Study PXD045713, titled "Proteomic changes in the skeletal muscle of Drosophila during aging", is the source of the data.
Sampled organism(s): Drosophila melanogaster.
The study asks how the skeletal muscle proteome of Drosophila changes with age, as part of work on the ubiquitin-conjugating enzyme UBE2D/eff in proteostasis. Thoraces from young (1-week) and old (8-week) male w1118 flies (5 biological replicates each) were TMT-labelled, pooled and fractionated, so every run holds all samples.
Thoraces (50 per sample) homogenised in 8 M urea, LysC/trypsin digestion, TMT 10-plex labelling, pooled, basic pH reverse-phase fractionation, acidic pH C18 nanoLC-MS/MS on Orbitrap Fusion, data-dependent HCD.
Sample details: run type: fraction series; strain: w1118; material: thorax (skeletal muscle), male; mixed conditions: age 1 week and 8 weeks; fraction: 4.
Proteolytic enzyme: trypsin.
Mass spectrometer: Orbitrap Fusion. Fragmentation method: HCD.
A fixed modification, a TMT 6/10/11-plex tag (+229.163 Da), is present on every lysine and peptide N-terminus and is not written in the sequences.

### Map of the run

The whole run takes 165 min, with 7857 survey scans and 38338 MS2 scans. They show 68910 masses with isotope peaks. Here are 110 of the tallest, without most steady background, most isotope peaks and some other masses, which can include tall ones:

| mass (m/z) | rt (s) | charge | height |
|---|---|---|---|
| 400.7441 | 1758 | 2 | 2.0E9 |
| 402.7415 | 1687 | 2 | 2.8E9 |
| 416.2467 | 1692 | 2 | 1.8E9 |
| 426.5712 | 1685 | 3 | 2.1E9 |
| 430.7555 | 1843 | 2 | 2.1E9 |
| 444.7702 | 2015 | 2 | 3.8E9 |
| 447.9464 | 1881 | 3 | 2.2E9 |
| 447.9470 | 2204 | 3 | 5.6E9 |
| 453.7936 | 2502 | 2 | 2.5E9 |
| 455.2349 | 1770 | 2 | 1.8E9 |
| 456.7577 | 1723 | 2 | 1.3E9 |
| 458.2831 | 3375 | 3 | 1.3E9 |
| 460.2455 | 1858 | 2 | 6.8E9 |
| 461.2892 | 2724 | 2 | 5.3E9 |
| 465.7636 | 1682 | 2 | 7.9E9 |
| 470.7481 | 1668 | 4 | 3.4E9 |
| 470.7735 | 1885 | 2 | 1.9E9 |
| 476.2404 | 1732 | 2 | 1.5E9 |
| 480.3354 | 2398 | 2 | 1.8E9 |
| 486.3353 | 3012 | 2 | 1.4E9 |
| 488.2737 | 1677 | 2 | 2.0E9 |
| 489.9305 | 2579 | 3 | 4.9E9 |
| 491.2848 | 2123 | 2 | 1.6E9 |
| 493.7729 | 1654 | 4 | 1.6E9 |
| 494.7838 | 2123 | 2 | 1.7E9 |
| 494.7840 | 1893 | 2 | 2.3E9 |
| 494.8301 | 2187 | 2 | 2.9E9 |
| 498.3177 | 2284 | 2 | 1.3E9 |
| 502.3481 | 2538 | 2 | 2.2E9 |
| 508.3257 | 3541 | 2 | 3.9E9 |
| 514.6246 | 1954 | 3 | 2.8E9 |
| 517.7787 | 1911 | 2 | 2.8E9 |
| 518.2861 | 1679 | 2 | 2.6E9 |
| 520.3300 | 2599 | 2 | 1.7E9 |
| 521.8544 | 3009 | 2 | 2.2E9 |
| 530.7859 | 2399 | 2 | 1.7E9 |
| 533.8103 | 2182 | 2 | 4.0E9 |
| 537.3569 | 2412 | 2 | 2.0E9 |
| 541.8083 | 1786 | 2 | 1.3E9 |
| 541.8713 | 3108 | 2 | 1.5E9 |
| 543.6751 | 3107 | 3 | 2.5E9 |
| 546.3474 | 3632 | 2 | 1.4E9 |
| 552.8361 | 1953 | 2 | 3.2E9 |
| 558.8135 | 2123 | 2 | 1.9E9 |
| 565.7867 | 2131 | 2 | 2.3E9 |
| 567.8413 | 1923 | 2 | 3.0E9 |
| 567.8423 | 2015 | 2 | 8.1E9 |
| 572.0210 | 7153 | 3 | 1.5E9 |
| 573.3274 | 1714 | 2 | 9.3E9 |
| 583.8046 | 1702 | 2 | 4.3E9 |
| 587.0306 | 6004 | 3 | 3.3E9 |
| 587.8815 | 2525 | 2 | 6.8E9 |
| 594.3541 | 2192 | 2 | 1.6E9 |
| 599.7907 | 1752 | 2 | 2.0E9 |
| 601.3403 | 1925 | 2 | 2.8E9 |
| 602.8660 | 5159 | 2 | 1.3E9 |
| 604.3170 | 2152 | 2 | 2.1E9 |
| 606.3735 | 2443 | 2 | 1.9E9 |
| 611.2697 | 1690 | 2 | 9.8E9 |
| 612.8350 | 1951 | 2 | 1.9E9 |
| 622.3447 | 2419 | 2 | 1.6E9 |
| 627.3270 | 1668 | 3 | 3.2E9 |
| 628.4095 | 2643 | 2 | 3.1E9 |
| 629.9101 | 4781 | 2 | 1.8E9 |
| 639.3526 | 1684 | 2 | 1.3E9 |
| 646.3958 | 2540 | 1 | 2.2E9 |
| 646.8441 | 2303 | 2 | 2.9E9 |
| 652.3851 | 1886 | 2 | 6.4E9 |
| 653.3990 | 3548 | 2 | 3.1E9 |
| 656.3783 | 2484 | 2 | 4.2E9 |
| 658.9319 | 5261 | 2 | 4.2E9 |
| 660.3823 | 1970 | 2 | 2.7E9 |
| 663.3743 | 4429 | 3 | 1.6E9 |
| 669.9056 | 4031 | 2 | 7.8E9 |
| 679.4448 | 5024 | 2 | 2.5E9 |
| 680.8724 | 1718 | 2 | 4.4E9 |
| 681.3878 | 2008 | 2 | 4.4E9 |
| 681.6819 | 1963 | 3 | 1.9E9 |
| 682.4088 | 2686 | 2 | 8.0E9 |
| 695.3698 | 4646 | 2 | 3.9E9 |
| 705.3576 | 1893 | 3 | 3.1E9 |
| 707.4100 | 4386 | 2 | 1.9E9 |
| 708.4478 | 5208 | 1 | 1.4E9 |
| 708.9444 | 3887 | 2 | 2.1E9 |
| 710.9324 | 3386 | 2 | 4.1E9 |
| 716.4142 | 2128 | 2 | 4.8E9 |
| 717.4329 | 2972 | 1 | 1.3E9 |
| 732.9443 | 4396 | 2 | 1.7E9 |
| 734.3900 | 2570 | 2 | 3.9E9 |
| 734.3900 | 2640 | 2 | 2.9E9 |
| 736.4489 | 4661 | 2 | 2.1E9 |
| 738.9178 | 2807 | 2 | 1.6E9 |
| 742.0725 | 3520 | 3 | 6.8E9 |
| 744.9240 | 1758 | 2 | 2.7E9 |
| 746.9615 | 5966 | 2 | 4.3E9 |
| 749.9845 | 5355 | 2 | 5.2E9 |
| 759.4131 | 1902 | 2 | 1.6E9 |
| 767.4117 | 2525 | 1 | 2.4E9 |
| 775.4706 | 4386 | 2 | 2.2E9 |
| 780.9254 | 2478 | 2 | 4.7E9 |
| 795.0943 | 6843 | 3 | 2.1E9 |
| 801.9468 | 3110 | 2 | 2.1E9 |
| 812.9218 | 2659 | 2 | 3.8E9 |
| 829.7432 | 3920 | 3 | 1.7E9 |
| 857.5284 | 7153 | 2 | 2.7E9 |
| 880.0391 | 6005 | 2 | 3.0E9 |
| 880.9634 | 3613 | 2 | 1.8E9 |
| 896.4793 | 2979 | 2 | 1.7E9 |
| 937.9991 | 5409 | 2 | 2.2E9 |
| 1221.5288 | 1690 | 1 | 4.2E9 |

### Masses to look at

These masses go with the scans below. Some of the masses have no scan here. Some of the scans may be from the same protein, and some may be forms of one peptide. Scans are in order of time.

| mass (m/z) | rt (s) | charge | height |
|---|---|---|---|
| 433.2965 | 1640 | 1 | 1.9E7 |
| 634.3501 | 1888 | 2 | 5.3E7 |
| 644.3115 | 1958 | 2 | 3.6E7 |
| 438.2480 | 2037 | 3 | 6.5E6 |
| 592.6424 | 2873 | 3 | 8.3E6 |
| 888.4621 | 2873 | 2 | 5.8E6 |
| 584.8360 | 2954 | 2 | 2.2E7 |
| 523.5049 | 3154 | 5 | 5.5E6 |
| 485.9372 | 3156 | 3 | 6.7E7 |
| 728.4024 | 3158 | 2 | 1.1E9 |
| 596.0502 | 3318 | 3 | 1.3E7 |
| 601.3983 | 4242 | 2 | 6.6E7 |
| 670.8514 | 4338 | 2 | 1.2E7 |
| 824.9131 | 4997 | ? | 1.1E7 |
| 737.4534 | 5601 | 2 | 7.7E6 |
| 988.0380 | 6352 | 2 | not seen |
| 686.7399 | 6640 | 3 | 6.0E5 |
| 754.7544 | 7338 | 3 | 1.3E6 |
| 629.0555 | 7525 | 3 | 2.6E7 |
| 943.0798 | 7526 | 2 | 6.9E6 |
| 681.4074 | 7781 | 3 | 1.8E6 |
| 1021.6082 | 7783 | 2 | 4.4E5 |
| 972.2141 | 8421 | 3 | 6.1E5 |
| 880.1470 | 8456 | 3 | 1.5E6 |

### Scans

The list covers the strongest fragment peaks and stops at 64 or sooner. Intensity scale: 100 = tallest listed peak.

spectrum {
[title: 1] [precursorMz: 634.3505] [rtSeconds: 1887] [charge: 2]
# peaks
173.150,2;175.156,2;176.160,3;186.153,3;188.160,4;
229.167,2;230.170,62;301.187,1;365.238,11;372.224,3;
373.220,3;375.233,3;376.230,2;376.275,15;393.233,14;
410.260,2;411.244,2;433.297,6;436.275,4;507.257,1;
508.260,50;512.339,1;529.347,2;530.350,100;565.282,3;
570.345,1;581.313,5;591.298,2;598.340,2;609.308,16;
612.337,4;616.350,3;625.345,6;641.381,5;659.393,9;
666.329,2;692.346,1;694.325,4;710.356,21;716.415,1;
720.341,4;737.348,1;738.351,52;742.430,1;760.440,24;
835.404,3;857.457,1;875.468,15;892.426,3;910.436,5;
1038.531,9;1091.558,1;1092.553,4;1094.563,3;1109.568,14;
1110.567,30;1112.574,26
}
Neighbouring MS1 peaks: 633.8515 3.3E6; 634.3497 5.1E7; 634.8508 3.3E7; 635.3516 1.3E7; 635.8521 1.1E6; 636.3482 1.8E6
Annotation:
y1 376.28
y2 433.30
y3 530.35
y4 659.39
y5 760.44
y6 875.47
b1 393.23
b2 508.26
b3 609.31
b4 738.35
b5 835.40
b6 892.43
y3-H2O 512.34
y4-H2O 641.38
y5-H2O 742.43
y6-H2O 857.46
b3-H2O 591.30
b4-H2O 720.34
a1 365.24
a3 581.31
a4 710.36
prec-H2O^2+ 625.35
tag ion 230.17
Interpretation: YDTEPGK [99%]
From: Actin-related protein 3 (Arp3, P32392)

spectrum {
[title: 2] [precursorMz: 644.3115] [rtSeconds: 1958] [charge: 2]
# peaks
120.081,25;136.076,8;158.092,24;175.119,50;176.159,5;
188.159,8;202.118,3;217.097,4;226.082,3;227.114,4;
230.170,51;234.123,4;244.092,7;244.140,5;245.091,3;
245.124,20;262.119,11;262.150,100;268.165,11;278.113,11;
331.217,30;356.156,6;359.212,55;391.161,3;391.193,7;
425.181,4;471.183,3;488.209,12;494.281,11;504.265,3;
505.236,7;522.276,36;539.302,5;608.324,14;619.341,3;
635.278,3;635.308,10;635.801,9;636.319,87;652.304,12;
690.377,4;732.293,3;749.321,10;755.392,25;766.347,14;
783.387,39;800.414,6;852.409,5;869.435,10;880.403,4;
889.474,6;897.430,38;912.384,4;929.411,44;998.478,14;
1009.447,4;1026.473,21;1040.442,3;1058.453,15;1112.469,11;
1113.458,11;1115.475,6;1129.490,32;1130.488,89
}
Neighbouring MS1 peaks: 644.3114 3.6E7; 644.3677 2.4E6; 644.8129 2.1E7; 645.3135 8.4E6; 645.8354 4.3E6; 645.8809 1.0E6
Annotation:
y1 175.12
y2 262.15
y3 391.19
y4 505.24
y5 652.30
y6 766.35
y7 929.41
b1 359.21
b2 522.28
b3 636.32
b4 783.39
b5 897.43
b6 1026.47
y1-NH3 158.09
y2-H2O 244.14
y2-NH3 245.12
y4-NH3 488.21
y5-NH3 635.28
y6-NH3 749.32
y7-NH3 912.38
b2-H2O 504.27
b5-NH3 880.40
b6-NH3 1009.45
a1 331.22
a2 494.28
a3 608.32
a4 755.39
a5 869.44
a6 998.48
prec-H2O^2+ 635.31
prec-NH3^2+ 635.80
internal-NE-H2O 226.08
internal-NF-CO 234.12
internal-NE 244.09
internal-NF 262.12
internal-YN 278.11
internal-FNE 391.16
internal-YNF 425.18
imm(F) 120.08
imm(Y) 136.08
tag ion 230.17
Interpretation: EYNFNESR [99%]
From: Glutathione S transferase O3 (GstO3, Q9VSL2)

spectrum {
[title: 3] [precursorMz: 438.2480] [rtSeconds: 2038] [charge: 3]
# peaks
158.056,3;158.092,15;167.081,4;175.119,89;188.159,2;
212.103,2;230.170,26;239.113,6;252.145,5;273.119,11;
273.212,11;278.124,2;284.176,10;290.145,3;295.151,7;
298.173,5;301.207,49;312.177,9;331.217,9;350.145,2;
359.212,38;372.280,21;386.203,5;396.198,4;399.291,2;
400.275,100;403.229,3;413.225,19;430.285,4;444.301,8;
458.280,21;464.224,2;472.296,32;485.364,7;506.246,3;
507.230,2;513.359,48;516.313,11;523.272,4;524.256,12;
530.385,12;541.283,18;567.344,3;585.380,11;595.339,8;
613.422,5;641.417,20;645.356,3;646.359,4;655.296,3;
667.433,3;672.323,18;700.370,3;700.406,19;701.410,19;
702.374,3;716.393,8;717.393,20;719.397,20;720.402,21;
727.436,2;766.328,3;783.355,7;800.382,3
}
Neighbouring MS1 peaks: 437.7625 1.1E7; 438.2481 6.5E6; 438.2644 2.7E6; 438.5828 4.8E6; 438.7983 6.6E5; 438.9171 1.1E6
Annotation:
y1 175.12
y2 312.18
y3 413.23
y4 541.28
y5 672.32
y6 800.38
b1 301.21
b2 400.28
b3 513.36
b4 641.42
y1-NH3 158.09
y2-NH3 295.15
y3-NH3 396.20
y4-H2O 523.27
y4-NH3 524.26
y5-NH3 655.30
y6-NH3 783.36
a1 273.21
a2 372.28
a3 485.36
a4 613.42
internal-TH 239.11
tag ion 230.17
Interpretation: AVLQMQTHR [99%]
From: RH47216p (CG10220, A1Z9W2)

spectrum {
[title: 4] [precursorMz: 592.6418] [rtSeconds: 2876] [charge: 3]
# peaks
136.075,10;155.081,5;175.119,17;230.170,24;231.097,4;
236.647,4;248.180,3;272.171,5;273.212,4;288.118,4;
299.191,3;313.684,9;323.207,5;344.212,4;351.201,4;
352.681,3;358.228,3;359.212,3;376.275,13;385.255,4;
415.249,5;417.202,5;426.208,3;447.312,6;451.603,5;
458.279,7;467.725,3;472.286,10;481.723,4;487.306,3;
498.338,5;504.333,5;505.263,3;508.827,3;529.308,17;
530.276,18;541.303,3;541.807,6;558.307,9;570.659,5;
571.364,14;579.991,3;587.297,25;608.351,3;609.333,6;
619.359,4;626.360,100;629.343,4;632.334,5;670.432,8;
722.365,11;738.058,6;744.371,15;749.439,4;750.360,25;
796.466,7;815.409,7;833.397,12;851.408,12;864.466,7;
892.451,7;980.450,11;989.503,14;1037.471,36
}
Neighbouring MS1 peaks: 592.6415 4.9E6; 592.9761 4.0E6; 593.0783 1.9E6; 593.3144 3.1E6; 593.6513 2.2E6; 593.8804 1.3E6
Annotation:
y1 175.12
y4 472.29
y4^2+ 236.65
y5 529.31
y6 626.36
y6^2+ 313.68
y8 796.47
b1 344.21
b2 415.25
b3 530.28
b4 587.30
b5 750.36
b6 851.41
b7 980.45
b8 1037.47
y6-H2O 608.35
y6-NH3 609.33
y10-NH3^2+ 505.26
b6-H2O 833.40
a5 722.37
internal-PG 155.08
internal-TE 231.10
internal-TEG 288.12
internal-PGPV 351.20
imm(Y) 136.08
tag ion 230.17
Interpretation: NADGYTEGIPGPVTR [99%]
From: Uncharacterized protein, isoform F (CG12634, M9NF03)

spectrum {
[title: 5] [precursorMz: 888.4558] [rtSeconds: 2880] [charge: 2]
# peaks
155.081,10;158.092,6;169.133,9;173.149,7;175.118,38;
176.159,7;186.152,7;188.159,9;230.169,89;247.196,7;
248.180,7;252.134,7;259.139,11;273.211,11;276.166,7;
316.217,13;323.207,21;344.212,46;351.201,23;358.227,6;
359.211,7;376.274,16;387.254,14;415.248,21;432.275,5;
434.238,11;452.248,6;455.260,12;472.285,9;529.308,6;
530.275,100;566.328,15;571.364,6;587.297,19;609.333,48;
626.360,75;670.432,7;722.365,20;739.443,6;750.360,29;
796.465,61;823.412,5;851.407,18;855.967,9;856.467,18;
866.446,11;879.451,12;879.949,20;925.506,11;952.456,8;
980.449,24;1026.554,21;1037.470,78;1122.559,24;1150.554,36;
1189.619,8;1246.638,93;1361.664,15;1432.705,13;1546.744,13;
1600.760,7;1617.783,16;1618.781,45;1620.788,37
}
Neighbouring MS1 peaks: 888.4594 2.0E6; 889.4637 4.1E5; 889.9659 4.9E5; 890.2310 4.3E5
The same neutral mass as scan 4, at another charge and at about the same time. Shared peaks include that scan's b6, b7, b8, y1, y4, y5, y6 and y8.
Annotation:
y1 175.12
y2 276.17
y4 472.29
y5 529.31
y6 626.36
y7 739.44
y8 796.47
y9 925.51
y10 1026.55
y11 1189.62
y12 1246.64
y13 1361.66
y14 1432.71
b1 344.21
b2 415.25
b3 530.28
b4 587.30
b5 750.36
b6 851.41
b7 980.45
b8 1037.47
b9 1150.55
y1-NH3 158.09
y2-NH3 259.14
y4-NH3 455.26
y6-NH3 609.33
a1 316.22
a2 387.25
a5 722.37
a6 823.41
a7 952.46
a9 1122.56
prec-H2O^2+ 879.45
prec-NH3^2+ 879.95
internal-PG 155.08
internal-PGP 252.13
internal-PGPV 351.20
internal-PGPVT 452.25
tag ion 230.17
Interpretation: NADGYTEGIPGPVTR [99%]
From: Uncharacterized protein, isoform F (CG12634, M9NF03)

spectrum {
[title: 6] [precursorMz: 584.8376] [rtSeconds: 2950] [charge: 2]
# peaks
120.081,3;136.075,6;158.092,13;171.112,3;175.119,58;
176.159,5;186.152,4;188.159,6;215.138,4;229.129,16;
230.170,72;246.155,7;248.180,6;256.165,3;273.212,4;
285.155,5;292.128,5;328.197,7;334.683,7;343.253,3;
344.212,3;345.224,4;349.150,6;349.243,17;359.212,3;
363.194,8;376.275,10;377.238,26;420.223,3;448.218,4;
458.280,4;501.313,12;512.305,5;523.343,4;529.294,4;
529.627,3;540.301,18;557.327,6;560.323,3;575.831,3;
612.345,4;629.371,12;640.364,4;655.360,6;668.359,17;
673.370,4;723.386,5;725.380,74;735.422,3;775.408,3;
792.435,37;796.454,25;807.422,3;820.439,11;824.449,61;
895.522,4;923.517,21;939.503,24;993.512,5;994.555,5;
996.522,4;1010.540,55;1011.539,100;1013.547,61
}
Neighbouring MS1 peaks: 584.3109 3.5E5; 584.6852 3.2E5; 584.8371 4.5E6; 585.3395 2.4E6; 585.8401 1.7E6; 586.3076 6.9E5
Annotation:
y1 175.12
y2 246.16
y3 345.22
y5 501.31
y6 629.37
y7 792.44
b1 377.24
b2 540.30
b3 668.36
b4 725.38
b5 824.45
b6 923.52
b7 994.56
y1-NH3 158.09
y2-NH3 229.13
y3-NH3 328.20
y6-NH3 612.35
y7-NH3 775.41
b5-NH3 807.42
a1 349.24
a2 512.31
a3 640.36
a5 796.45
a6 895.52
prec-H2O^2+ 575.83
internal-VA 171.11
internal-GVV 256.17
internal-QGV 285.16
internal-YQ 292.13
internal-YQG 349.15
internal-YQGV 448.22
imm(F) 120.08
imm(Y) 136.08
tag ion 230.17
Interpretation: FYQGVVAR [99%]
From: Sorting nexin (SH3PX1, Q9NCC3)

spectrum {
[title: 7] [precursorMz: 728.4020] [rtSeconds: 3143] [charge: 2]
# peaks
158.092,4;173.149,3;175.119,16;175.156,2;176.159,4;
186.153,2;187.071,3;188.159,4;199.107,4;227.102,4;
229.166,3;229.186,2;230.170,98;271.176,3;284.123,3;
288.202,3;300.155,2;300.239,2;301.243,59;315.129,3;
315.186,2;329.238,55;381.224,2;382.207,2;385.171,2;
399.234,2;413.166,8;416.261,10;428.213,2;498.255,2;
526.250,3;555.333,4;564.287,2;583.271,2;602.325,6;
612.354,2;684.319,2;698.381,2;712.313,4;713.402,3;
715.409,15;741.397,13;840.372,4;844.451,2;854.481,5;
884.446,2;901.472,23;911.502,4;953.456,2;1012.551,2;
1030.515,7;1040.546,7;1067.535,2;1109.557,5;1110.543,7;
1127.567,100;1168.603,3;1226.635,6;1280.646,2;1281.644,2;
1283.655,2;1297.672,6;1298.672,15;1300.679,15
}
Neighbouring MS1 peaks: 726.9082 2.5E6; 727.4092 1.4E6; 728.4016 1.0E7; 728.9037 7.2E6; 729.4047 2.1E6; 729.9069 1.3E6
Annotation:
y1 175.12
y2 288.20
y3 416.26
y5 602.33
y6 715.41
y7 844.45
y8 901.47
y9 1030.52
y10 1127.57
y10^2+ 564.29
b1 329.24
b3 555.33
b4 612.35
b5 741.40
b6 854.48
b7 911.50
b8 1040.55
b9 1168.60
y1-NH3 158.09
y2-NH3 271.18
y3-NH3 399.23
y6-NH3 698.38
y8-NH3 884.45
y10-H2O 1109.56
y10-NH3 1110.54
a1 301.24
a5 713.40
a8 1012.55
internal-EG 187.07
internal-PE-CO 199.11
internal-PE 227.10
internal-PEG 284.12
internal-GEL 300.16
internal-GEQ 315.13
internal-PEGE 413.17
internal-LGEQ 428.21
internal-PEGEL 526.25
internal-PEGELG 583.27
tag ion 230.17
Interpretation: VPEGELGEQLR [99%]
From: Eukaryotic translation initiation factor 5A (eEF5, Q9GU68)

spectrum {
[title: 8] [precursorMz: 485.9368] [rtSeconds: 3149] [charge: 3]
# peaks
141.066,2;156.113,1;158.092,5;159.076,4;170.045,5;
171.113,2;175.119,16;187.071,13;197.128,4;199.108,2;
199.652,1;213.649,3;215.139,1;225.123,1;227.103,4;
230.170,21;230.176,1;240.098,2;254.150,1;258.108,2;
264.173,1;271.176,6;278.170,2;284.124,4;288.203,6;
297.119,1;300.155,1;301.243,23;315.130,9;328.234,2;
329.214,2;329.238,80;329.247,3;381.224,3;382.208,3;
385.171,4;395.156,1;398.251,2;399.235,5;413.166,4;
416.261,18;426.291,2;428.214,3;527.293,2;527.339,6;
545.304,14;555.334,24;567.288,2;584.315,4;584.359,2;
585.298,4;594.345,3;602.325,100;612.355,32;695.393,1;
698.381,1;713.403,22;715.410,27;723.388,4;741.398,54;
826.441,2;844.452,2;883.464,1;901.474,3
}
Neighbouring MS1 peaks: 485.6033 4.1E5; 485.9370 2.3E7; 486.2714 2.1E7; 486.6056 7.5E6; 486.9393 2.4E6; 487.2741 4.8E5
The same neutral mass as scan 7, at another charge and at about the same time. Recurring here: scan 7's b5, y1, y2, y3, y5, y6, y7 and y8.
Annotation:
y1 175.12
y2 288.20
y3 416.26
y4 545.30
y5 602.33
y6 715.41
y7 844.45
y8 901.47
b1 329.24
b2 426.29
b3 555.33
b4 612.36
b5 741.40
y1-NH3 158.09
y2-NH3 271.18
y3-H2O 398.25
y3-NH3 399.24
y4-H2O 527.29
y5-H2O 584.32
y5-NH3 585.30
y6-NH3 698.38
y7-H2O 826.44
y8-H2O 883.46
b4-H2O 594.35
b5-H2O 723.39
a1 301.24
a3 527.34
a4 584.36
a5 713.40
internal-EG-CO 159.08
internal-LG 171.11
internal-EG 187.07
internal-PE-CO 199.11
internal-PE 227.10
internal-EQ-H2O 240.10
internal-EQ 258.11
internal-PEG 284.12
internal-GEQ-H2O 297.12
internal-GEL 300.16
internal-GEQ 315.13
internal-PEGE 413.17
internal-LGEQ 428.21
tag ion 230.17
Interpretation: VPEGELGEQLR [99%]
From: Eukaryotic translation initiation factor 5A (eEF5, Q9GU68)

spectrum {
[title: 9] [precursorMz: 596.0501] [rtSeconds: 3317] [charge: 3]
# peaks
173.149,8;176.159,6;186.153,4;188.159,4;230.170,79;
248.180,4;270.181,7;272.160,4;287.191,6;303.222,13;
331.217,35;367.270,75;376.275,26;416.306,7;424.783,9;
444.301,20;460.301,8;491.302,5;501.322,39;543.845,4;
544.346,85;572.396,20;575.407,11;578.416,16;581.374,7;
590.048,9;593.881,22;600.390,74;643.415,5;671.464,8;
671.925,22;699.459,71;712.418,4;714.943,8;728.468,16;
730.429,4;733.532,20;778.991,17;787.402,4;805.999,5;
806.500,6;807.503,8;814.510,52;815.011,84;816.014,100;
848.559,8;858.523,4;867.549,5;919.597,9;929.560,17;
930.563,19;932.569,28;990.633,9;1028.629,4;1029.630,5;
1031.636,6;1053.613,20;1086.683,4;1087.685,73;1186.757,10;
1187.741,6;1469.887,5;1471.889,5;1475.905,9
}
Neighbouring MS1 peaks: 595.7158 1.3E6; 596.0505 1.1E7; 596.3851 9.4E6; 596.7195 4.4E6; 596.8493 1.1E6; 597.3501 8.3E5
Annotation:
y1 376.28
y2 733.53
y2^2+ 367.27
y3 848.56
y3^2+ 424.78
y4 919.60
y4^2+ 460.30
y5 990.63
y6 1087.69
y6^2+ 544.35
y7 1186.76
y7^2+ 593.88
y8^2+ 643.42
y9^2+ 671.93
y10^2+ 728.47
b1 331.22
b2 444.30
b3 501.32
b4 600.39
b5 699.46
b7 867.55
b9 1053.61
a1 303.22
a2 416.31
a4 572.40
a5 671.46
prec-H2O^3+ 590.05
internal-LGV 270.18
internal-PAADK 712.42
tag ion 230.17
Interpretation: TLGVVPAADKK [99%]
From: Large ribosomal subunit protein eL28 (RpL28, Q9VZS5)

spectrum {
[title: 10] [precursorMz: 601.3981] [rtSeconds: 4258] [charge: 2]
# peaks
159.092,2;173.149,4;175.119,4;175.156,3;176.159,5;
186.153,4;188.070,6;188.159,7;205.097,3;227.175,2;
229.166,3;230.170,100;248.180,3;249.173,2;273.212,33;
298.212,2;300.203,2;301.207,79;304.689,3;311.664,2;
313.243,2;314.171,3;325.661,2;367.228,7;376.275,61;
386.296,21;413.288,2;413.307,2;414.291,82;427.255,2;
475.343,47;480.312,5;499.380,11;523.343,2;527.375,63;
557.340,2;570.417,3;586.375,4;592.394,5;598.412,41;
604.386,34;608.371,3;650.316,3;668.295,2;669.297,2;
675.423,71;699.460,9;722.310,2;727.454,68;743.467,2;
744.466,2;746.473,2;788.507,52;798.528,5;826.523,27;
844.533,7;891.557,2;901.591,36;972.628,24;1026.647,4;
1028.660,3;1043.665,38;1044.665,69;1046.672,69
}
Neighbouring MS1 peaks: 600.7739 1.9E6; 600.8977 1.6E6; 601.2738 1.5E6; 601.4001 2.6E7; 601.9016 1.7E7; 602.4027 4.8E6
Annotation:
y1 376.28
y2 475.34
y3 604.39
y4 675.42
y5 788.51
y6 901.59
b1 301.21
b2 414.29
b3 527.38
b4 598.41
b5 727.45
b6 826.52
y3-H2O 586.38
a1 273.21
a2 386.30
a3 499.38
a4 570.42
a5 699.46
a6 798.53
prec-H2O^2+ 592.39
internal-LL 227.18
internal-LLA 298.21
internal-LAE 314.17
internal-LLAE 427.26
tag ion 230.17
Interpretation: ALLAEVK [99%]
From: LD30448p (CG10576, Q5U0Z2)

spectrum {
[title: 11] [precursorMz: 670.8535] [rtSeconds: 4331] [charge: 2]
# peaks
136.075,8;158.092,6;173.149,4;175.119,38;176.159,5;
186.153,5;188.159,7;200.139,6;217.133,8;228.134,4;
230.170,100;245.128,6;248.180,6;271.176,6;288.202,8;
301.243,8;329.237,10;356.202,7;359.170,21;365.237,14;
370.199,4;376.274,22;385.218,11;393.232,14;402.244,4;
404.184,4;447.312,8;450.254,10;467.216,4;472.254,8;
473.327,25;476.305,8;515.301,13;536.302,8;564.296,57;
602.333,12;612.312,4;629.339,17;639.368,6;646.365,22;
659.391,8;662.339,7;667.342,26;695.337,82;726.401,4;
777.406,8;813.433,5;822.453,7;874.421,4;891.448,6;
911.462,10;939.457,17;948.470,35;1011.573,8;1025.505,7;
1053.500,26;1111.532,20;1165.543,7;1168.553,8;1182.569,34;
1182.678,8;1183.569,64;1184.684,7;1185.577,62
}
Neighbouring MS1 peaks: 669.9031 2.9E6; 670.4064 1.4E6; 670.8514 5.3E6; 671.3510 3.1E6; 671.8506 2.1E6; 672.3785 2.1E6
Annotation:
y1 175.12
y2 288.20
y3 402.24
y5 646.37
y6 777.41
y7 891.45
y8 948.47
b1 393.23
b2 450.25
b3 564.30
b4 695.34
b6 939.46
b7 1053.50
y1-NH3 158.09
y2-NH3 271.18
y3-NH3 385.22
y5-NH3 629.34
y7-NH3 874.42
a1 365.24
a3 536.30
a4 667.34
a6 911.46
a7 1025.51
prec-NH3^2+ 662.34
internal-NI-CO 200.14
internal-PF-CO 217.13
internal-NI 228.13
internal-PF 245.13
internal-PFN 359.17
internal-PFNI 472.25
imm(Y) 136.08
tag ion 230.17
Interpretation: YGNMPFNIR [99%]
From: LD30448p (CG10576, Q5U0Z2)

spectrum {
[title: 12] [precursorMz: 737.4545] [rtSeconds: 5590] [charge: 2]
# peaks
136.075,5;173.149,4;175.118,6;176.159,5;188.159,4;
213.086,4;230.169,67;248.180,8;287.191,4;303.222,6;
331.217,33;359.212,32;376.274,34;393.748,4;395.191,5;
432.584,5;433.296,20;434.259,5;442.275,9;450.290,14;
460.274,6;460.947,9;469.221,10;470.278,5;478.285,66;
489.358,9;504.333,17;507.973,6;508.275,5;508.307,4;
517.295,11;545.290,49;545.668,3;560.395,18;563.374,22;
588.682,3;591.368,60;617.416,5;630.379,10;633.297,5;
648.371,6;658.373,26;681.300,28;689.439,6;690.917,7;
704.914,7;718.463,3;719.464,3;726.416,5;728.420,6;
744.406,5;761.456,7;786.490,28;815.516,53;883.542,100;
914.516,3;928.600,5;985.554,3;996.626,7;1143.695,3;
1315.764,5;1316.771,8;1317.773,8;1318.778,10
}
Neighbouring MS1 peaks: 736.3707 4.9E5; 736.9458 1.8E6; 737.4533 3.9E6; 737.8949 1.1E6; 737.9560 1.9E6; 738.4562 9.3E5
Annotation:
y1 376.27
y2 489.36
y3 560.40
y4 689.44
y5 786.49
y5^2+ 393.75
y6 883.54
y6^2+ 442.28
y7 996.63
y8 1143.70
b1 331.22
b2 478.29
b3 591.37
b6 914.52
b7 985.55
b2-H2O 460.27
a1 303.22
a2 450.29
a3 563.37
internal-PPEA 395.19
internal-PPEAL 508.28
tag ion 230.17
Interpretation: TFLPPEALK [99%]
From: AT29938p (CG32407, Q8T8U3)
Looks chimeric with: EWIPTIAGK [z=2] - y2 433.30, y3 504.33, b2 545.29, y4 617.42, b3 658.37, y5 718.46, y6 815.52, y7 928.60

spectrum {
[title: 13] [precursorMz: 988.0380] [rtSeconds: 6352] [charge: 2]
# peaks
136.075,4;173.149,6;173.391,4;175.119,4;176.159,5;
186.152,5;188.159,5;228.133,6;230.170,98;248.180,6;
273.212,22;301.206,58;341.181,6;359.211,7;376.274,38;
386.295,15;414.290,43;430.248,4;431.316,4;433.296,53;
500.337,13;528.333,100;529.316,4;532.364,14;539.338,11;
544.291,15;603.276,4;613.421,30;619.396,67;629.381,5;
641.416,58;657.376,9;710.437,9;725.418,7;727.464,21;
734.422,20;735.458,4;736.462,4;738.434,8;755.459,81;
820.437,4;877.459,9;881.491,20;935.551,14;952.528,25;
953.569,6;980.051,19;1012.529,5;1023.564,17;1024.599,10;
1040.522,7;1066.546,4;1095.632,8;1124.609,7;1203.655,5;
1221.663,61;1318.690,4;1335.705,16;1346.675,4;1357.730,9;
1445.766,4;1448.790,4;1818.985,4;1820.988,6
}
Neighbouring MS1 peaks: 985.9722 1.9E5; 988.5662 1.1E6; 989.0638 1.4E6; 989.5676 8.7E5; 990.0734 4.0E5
Annotation:
y1 376.27
y2 539.34
y3 725.42
y5 935.55
y8 1318.69
b1 359.21
b2 430.25
b3 544.29
b4 657.38
b5 820.44
b6 877.46
b7 1040.52
a4 629.38
a7 1012.53
imm(Y) 136.08
tag ion 230.17
Interpretation: EANLYGYPIWYK [90%]
From: Sphingomyelin phosphodiesterase (Asm, D6W4U0)

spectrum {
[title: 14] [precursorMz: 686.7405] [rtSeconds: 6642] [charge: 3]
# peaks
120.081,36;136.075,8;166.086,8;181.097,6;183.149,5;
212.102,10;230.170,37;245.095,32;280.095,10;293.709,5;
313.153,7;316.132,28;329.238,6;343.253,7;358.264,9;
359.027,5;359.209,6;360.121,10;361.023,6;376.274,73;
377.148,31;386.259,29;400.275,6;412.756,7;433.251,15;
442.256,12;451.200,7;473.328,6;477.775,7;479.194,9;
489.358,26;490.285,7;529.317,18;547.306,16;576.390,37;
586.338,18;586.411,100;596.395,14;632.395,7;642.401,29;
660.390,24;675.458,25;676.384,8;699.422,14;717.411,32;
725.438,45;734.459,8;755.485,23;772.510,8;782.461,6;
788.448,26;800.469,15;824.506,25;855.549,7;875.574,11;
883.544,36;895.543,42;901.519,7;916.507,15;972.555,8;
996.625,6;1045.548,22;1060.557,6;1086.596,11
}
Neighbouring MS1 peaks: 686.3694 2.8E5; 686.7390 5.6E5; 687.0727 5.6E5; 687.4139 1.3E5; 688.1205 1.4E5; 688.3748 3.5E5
Annotation:
y1 376.27
y2 489.36
y3 586.41
y3^2+ 293.71
y12^2+ 788.45
b2 386.26
b4 596.40
b5 725.44
b6 824.51
b7 895.54
a2 358.26
internal-APM[Oxidation] 316.13
internal-PM[Oxidation]AY 479.19
imm(Y) 136.08
tag ion 230.17
Interpretation: GVPIEVAPM[Oxidation]AYVPIK [99%]
From: ribose-5-phosphate isomerase (CG30410, A9UNB7)

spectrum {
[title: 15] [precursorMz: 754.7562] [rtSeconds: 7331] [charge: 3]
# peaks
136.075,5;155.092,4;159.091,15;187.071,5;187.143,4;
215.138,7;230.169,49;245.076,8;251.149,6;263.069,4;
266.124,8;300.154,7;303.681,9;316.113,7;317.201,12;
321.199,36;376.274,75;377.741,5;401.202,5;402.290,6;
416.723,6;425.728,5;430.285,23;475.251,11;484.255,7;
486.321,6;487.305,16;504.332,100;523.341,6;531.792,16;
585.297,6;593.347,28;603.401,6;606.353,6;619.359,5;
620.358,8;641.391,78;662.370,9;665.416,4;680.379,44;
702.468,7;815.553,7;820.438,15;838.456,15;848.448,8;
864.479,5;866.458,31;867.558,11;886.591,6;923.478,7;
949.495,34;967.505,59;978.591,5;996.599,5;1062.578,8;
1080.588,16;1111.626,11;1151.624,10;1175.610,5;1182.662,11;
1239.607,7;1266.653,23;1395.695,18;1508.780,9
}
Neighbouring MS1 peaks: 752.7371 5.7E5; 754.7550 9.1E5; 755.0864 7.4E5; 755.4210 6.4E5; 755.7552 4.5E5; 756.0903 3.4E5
Annotation:
y1 376.27
y2 504.33
y3 641.39
y3^2+ 321.20
y4^2+ 377.74
y5 867.56
y6 996.60
y7 1111.63
y8 1182.66
b1 317.20
b2 430.29
b3 593.35
b4 680.38
b5 866.46
b6 967.51
b7 1080.59
b8 1151.62
b9 1266.65
b10 1395.70
b11 1508.78
y2-H2O 486.32
y2-NH3 487.31
y6-H2O 978.59
b4-H2O 662.37
b5-H2O 848.45
b6-H2O 949.50
b7-H2O 1062.58
a2 402.29
internal-AD 187.07
internal-TI-CO 187.14
internal-TI 215.14
internal-DE 245.08
internal-LH 251.15
internal-HQ 266.12
internal-IAD 300.15
internal-ADE 316.11
internal-TIAD 401.20
imm(Y) 136.08
imm(W) 159.09
tag ion 230.17
Interpretation: SIYSWTIADELLHQK [99%]
From: Transportin-3 (Tnpo-SR, Q9VQG0)

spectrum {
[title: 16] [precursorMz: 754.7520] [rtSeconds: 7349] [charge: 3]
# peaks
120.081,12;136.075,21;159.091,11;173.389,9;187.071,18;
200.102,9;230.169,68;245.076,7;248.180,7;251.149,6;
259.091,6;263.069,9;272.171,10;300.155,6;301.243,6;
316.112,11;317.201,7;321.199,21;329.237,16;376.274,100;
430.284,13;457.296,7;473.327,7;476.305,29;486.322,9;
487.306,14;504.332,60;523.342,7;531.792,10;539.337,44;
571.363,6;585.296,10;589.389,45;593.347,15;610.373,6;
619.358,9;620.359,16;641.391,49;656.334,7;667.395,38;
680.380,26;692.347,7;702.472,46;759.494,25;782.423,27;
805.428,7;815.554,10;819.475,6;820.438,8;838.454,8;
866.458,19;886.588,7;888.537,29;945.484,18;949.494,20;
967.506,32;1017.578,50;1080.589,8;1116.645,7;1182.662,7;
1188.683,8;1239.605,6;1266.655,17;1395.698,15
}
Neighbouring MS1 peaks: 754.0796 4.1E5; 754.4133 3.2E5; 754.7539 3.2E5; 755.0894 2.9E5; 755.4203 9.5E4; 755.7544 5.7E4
The same precursor as scan 15 and at about the same time. Recurring here: that scan's b7, b9, b10, y1, y2, y3, y3^2+ and y8.
Annotation:
y1 376.27
y2 504.33
y3 641.39
y3^2+ 321.20
y8 1182.66
b1 317.20
b2 430.28
b3 593.35
b4 680.38
b5 866.46
b6 967.51
b7 1080.59
b9 1266.66
b10 1395.70
y2-H2O 486.32
y2-NH3 487.31
b6-H2O 949.49
internal-IAD 300.16
internal-ADE 316.11
imm(Y) 136.08
imm(W) 159.09
tag ion 230.17
Interpretation: SIYSWTIADELLHQK [99%]
From: Transportin-3 (Tnpo-SR, Q9VQG0)

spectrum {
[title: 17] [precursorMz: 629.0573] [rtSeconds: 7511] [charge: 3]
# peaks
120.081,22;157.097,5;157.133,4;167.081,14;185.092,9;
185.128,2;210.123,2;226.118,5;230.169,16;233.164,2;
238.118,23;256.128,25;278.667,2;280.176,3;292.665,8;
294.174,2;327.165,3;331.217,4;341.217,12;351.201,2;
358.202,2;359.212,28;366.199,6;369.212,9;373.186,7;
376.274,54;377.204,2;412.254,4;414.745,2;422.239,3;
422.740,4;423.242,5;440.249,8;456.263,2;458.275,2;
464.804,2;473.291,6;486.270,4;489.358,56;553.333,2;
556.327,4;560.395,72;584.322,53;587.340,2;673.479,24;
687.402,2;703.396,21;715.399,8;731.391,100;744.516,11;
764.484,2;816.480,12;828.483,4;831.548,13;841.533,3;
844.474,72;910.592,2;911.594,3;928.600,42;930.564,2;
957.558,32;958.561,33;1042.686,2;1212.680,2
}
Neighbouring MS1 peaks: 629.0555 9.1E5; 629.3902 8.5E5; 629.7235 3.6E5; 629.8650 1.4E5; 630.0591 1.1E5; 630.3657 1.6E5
Annotation:
y1 376.27
y2 489.36
y3 560.40
y4 673.48
y5 744.52
y6 831.55
y7 928.60
y7^2+ 464.80
b1 359.21
b2 456.26
b3 584.32
b4 731.39
b5 844.47
b6 957.56
b9 1212.68
y7-H2O 910.59
a1 331.22
a3 556.33
a4 703.40
a5 816.48
internal-PS-CO 157.10
internal-AI-CO 157.13
internal-PS-H2O 167.08
internal-PS 185.09
internal-AI 185.13
internal-PQ 226.12
internal-PSA-H2O 238.12
internal-PSA 256.13
internal-IPSA 369.21
internal-PQF 373.19
internal-PSAIA 440.25
internal-PQFI 486.27
internal-PSAIAI 553.33
imm(F) 120.08
tag ion 230.17
y7-H2O iso1 911.59
b6 iso1 958.56
Interpretation: EPQFIIPSAIAIK [99%]
From: Actin-related protein 3 (Arp3, P32392)

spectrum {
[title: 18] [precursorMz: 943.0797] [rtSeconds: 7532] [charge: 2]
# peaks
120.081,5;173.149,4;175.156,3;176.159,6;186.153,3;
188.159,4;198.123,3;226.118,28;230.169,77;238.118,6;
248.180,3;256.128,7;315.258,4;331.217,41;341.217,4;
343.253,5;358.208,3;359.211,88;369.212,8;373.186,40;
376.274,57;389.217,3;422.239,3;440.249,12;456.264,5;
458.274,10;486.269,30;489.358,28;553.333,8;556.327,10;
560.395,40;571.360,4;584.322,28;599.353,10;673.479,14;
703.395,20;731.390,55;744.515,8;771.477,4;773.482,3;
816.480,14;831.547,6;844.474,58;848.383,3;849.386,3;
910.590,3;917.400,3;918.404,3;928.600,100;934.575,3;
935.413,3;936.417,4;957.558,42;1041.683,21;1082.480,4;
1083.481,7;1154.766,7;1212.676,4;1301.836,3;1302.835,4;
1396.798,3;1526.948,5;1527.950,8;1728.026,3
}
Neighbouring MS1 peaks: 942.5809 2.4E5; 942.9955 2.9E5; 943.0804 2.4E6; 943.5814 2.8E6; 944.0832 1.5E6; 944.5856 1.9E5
The same neutral mass as scan 17, in a different charge state and at about the same time. The peaks in common include that scan's b9, y1, y2, y3, y4, y5, y6 and y7.
Annotation:
y1 376.27
y2 489.36
y3 560.40
y4 673.48
y5 744.52
y6 831.55
y7 928.60
y8 1041.68
y9 1154.77
y10 1301.84
y12 1526.95
b1 359.21
b2 456.26
b3 584.32
b4 731.39
b5 844.47
b6 957.56
b9 1212.68
b11 1396.80
y7-H2O 910.59
a1 331.22
a3 556.33
a4 703.40
a5 816.48
internal-PQ-CO 198.12
internal-PQ 226.12
internal-PSA-H2O 238.12
internal-PSA 256.13
internal-IPSA 369.21
internal-PQF 373.19
internal-QFI 389.22
internal-PSAIA 440.25
internal-PQFI 486.27
internal-PSAIAI 553.33
internal-PQFII 599.35
imm(F) 120.08
tag ion 230.17
y10 iso1 1302.84
y12 iso1 1527.95
Interpretation: EPQFIIPSAIAIK [99%]
From: Actin-related protein 3 (Arp3, P32392)

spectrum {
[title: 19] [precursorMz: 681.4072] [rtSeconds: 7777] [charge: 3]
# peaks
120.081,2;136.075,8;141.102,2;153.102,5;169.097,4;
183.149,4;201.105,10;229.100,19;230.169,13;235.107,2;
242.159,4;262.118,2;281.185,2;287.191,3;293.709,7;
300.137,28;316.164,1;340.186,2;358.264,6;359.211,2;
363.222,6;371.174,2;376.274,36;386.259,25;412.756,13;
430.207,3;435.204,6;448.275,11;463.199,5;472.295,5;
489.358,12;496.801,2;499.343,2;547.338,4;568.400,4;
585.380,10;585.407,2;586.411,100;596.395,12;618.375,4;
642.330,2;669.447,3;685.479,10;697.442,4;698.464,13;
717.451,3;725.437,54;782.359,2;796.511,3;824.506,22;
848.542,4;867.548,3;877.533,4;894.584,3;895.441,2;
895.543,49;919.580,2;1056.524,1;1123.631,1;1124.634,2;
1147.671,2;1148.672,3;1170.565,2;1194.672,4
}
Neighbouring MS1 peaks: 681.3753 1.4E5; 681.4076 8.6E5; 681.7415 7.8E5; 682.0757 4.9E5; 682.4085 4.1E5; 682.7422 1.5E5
Against scan 14, this peptide measures about 16.00 Da lighter. The peaks in common include that scan's b4, b5, b6, b7, y1, y2, y3 and y3^2+.
Annotation:
y1 376.27
y2 489.36
y3 586.41
y3^2+ 293.71
y4 685.48
y5 848.54
y6 919.58
y8 1147.67
b1 287.19
b2 386.26
b4 596.40
b5 725.44
b6 824.51
b7 895.54
b9 1123.63
b10 1194.67
y3-H2O 568.40
b7-H2O 877.53
a2 358.26
a5 697.44
a6 796.51
a7 867.55
internal-AP-CO 141.10
internal-AP 169.10
internal-PM-CO 201.11
internal-PM 229.10
internal-AY 235.11
internal-APM 300.14
internal-PIE 340.19
internal-APMA 371.17
internal-PMAY 463.20
imm(Y) 136.08
tag ion 230.17
b9 iso1 1124.63
Interpretation: GVPIEVAPMAYVPIK [99%]
From: ribose-5-phosphate isomerase (CG30410, A9UNB7)

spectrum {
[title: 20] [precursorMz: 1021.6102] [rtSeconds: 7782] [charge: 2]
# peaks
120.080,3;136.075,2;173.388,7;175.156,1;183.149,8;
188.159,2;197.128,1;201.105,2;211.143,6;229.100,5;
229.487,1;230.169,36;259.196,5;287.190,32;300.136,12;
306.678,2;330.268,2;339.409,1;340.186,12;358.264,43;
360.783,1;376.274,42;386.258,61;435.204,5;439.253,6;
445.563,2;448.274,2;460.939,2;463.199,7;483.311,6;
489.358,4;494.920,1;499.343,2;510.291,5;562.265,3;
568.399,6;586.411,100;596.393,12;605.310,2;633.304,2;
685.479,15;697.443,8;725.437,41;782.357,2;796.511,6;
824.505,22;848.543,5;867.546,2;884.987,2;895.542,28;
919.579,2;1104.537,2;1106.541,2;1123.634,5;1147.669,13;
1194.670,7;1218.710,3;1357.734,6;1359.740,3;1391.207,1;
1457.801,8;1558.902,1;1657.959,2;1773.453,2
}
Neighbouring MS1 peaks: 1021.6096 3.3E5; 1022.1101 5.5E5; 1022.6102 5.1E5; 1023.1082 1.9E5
The same neutral mass as scan 19, at another charge and at about the same time. Shared peaks include that scan's b10, y1, y2, y3, y4, y5, y6 and y8.
Annotation:
y1 376.27
y2 489.36
y3 586.41
y4 685.48
y5 848.54
y6 919.58
y8 1147.67
y9 1218.71
b1 287.19
b2 386.26
b3 483.31
b4 596.39
b5 725.44
b6 824.51
b7 895.54
b9 1123.63
b10 1194.67
b11 1357.73
y3-H2O 568.40
a1 259.20
a2 358.26
a5 697.44
a6 796.51
a7 867.55
internal-PI-CO 183.15
internal-VP 197.13
internal-PM-CO 201.11
internal-PI 211.14
internal-PM 229.10
internal-APM 300.14
internal-PIE 340.19
internal-VPIE 439.25
internal-PMAY 463.20
internal-PIEVA 510.29
internal-PMAYV 562.27
imm(Y) 136.08
tag ion 230.17
Interpretation: GVPIEVAPMAYVPIK [99%]
From: ribose-5-phosphate isomerase (CG30410, A9UNB7)

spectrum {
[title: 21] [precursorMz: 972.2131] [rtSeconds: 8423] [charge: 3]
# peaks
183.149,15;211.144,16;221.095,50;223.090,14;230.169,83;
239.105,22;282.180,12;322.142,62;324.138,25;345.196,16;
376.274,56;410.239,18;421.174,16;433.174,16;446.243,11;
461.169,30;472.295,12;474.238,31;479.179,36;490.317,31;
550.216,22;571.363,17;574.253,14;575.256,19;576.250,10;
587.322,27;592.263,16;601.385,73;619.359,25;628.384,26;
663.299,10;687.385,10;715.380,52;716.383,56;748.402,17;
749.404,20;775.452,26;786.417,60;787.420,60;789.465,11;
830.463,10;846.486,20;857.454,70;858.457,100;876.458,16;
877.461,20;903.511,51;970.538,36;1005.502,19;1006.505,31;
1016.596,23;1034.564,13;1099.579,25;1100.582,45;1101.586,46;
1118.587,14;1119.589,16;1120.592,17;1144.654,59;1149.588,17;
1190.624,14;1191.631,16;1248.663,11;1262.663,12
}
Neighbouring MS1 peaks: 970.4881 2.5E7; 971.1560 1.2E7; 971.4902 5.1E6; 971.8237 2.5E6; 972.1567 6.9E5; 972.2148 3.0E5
Annotation:
y1 376.27
y3 601.39
y5 789.47
y6 846.49
y8 1034.56
y9 1149.59
y10 1248.66
b2 472.30
b3 571.36
b4 628.38
b5 775.45
b6 903.51
b7 1016.60
b8 1144.65
internal-PLA 282.18
internal-QPLA 410.24
tag ion 230.17
Interpretation: EIVGFQLQPLAQLVDSTGSTPQK [99%]
From: Transportin-3 (Tnpo-SR, Q9VQG0)

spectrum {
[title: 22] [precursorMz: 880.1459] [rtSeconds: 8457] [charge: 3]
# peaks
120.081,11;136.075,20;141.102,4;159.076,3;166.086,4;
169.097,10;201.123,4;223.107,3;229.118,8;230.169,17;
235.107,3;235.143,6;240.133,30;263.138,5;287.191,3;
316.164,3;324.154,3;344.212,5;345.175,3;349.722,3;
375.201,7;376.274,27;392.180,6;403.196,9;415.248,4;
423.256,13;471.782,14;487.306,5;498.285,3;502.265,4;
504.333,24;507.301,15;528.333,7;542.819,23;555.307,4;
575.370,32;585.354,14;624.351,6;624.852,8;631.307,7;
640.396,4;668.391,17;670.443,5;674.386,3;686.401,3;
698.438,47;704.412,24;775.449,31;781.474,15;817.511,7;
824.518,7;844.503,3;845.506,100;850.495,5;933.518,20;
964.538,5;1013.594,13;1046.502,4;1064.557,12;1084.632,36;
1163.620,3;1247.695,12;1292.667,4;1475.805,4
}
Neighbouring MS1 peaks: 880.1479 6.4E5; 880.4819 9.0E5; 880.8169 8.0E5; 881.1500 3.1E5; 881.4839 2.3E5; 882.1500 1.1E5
Annotation:
y1 376.27
y2 504.33
y3 575.37
y4 704.41
y5 775.45
y7 933.52
y8 1064.56
y9 1163.62
y10 1292.67
b1 287.19
b2 415.25
b3 528.33
b4 585.35
b5 698.44
b6 845.51
b8 1013.59
b9 1084.63
b10 1247.70
b12 1475.81
y2-NH3 487.31
y4-H2O 686.40
a5 670.44
a6 817.51
internal-PA-CO 141.10
internal-SA 159.08
internal-PA 169.10
internal-VE-CO 201.12
internal-VE 229.12
internal-AY 235.11
internal-YV-CO 235.14
internal-PAA 240.13
internal-YV 263.14
internal-FPA 316.16
internal-YVE 392.18
internal-PAAY 403.20
internal-PAAYV 502.27
internal-PAAYVE 631.31
imm(F) 120.08
imm(Y) 136.08
tag ion 230.17
Interpretation: GQIGLFPAAYVEVMSAAEAQK [99%]
From: Sorting nexin (SH3PX1, Q9NCC3)

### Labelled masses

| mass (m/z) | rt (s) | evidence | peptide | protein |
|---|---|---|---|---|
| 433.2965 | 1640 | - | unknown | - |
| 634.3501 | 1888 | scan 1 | YDTEPGK | Arp3 |
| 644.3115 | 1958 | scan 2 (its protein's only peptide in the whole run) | EYNFNESR | GstO3 (rests on one peptide) |
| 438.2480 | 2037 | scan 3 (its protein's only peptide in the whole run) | AVLQMQTHR | RH47216p (A1Z9W2) (rests on one peptide) |
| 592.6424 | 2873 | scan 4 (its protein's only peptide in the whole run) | NADGYTEGIPGPVTR | Uncharacterized protein, isoform F (M9NF03) (rests on one peptide) |
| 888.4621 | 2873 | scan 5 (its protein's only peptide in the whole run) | NADGYTEGIPGPVTR | Uncharacterized protein, isoform F (M9NF03) (rests on one peptide) |
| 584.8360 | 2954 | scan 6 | FYQGVVAR | SH3PX1 |
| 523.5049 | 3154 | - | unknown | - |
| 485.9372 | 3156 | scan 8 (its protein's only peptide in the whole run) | VPEGELGEQLR | eEF5 (rests on one peptide) |
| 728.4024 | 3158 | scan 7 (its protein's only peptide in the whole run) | VPEGELGEQLR | eEF5 (rests on one peptide) |
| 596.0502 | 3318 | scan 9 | TLGVVPAADKK | RpL28 |
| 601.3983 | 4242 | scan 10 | ALLAEVK | LD30448p (Q5U0Z2) |
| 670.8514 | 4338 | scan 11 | YGNMPFNIR | LD30448p (Q5U0Z2) |
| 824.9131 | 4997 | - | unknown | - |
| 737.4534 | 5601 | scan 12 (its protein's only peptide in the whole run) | TFLPPEALK | AT29938p (Q8T8U3) (rests on one peptide) |
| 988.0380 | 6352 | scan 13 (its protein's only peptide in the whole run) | EANLYGYPIWYK | Asm (rests on one peptide) |
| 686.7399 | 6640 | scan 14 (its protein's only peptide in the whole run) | GVPIEVAPM[Oxidation]AYVPIK | ribose-5-phosphate isomerase (A9UNB7) (rests on one peptide) |
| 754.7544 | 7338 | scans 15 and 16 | SIYSWTIADELLHQK | Tnpo-SR |
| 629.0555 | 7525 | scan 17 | EPQFIIPSAIAIK | Arp3 |
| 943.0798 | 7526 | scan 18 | EPQFIIPSAIAIK | Arp3 |
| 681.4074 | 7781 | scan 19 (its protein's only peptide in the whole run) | GVPIEVAPMAYVPIK | ribose-5-phosphate isomerase (A9UNB7) (rests on one peptide) |
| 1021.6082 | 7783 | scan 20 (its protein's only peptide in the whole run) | GVPIEVAPMAYVPIK | ribose-5-phosphate isomerase (A9UNB7) (rests on one peptide) |
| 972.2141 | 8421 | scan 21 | EIVGFQLQPLAQLVDSTGSTPQK | Tnpo-SR |
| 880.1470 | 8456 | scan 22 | GQIGLFPAAYVEVMSAAEAQK | SH3PX1 |

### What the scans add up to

- Scans 1, 17 and 18: 2 peptides of Actin-related protein 3 (Arp3, P32392). These scans cover residues 26-38 and 245-251 of its 418 residues.
- Scans 6 and 22: 2 peptides of Sorting nexin (SH3PX1, Q9NCC3). These scans cover residues 47-67 and 549-556 of its 565 residues.
- Scans 10 and 11: 2 peptides of LD30448p (CG10576, Q5U0Z2). These scans cover residues 263-269 and 272-280 of its 391 residues.
- Scans 15, 16 and 21: 2 peptides of Transportin-3 (Tnpo-SR, Q9VQG0). These scans cover residues 38-52 and 589-611 of its 932 residues.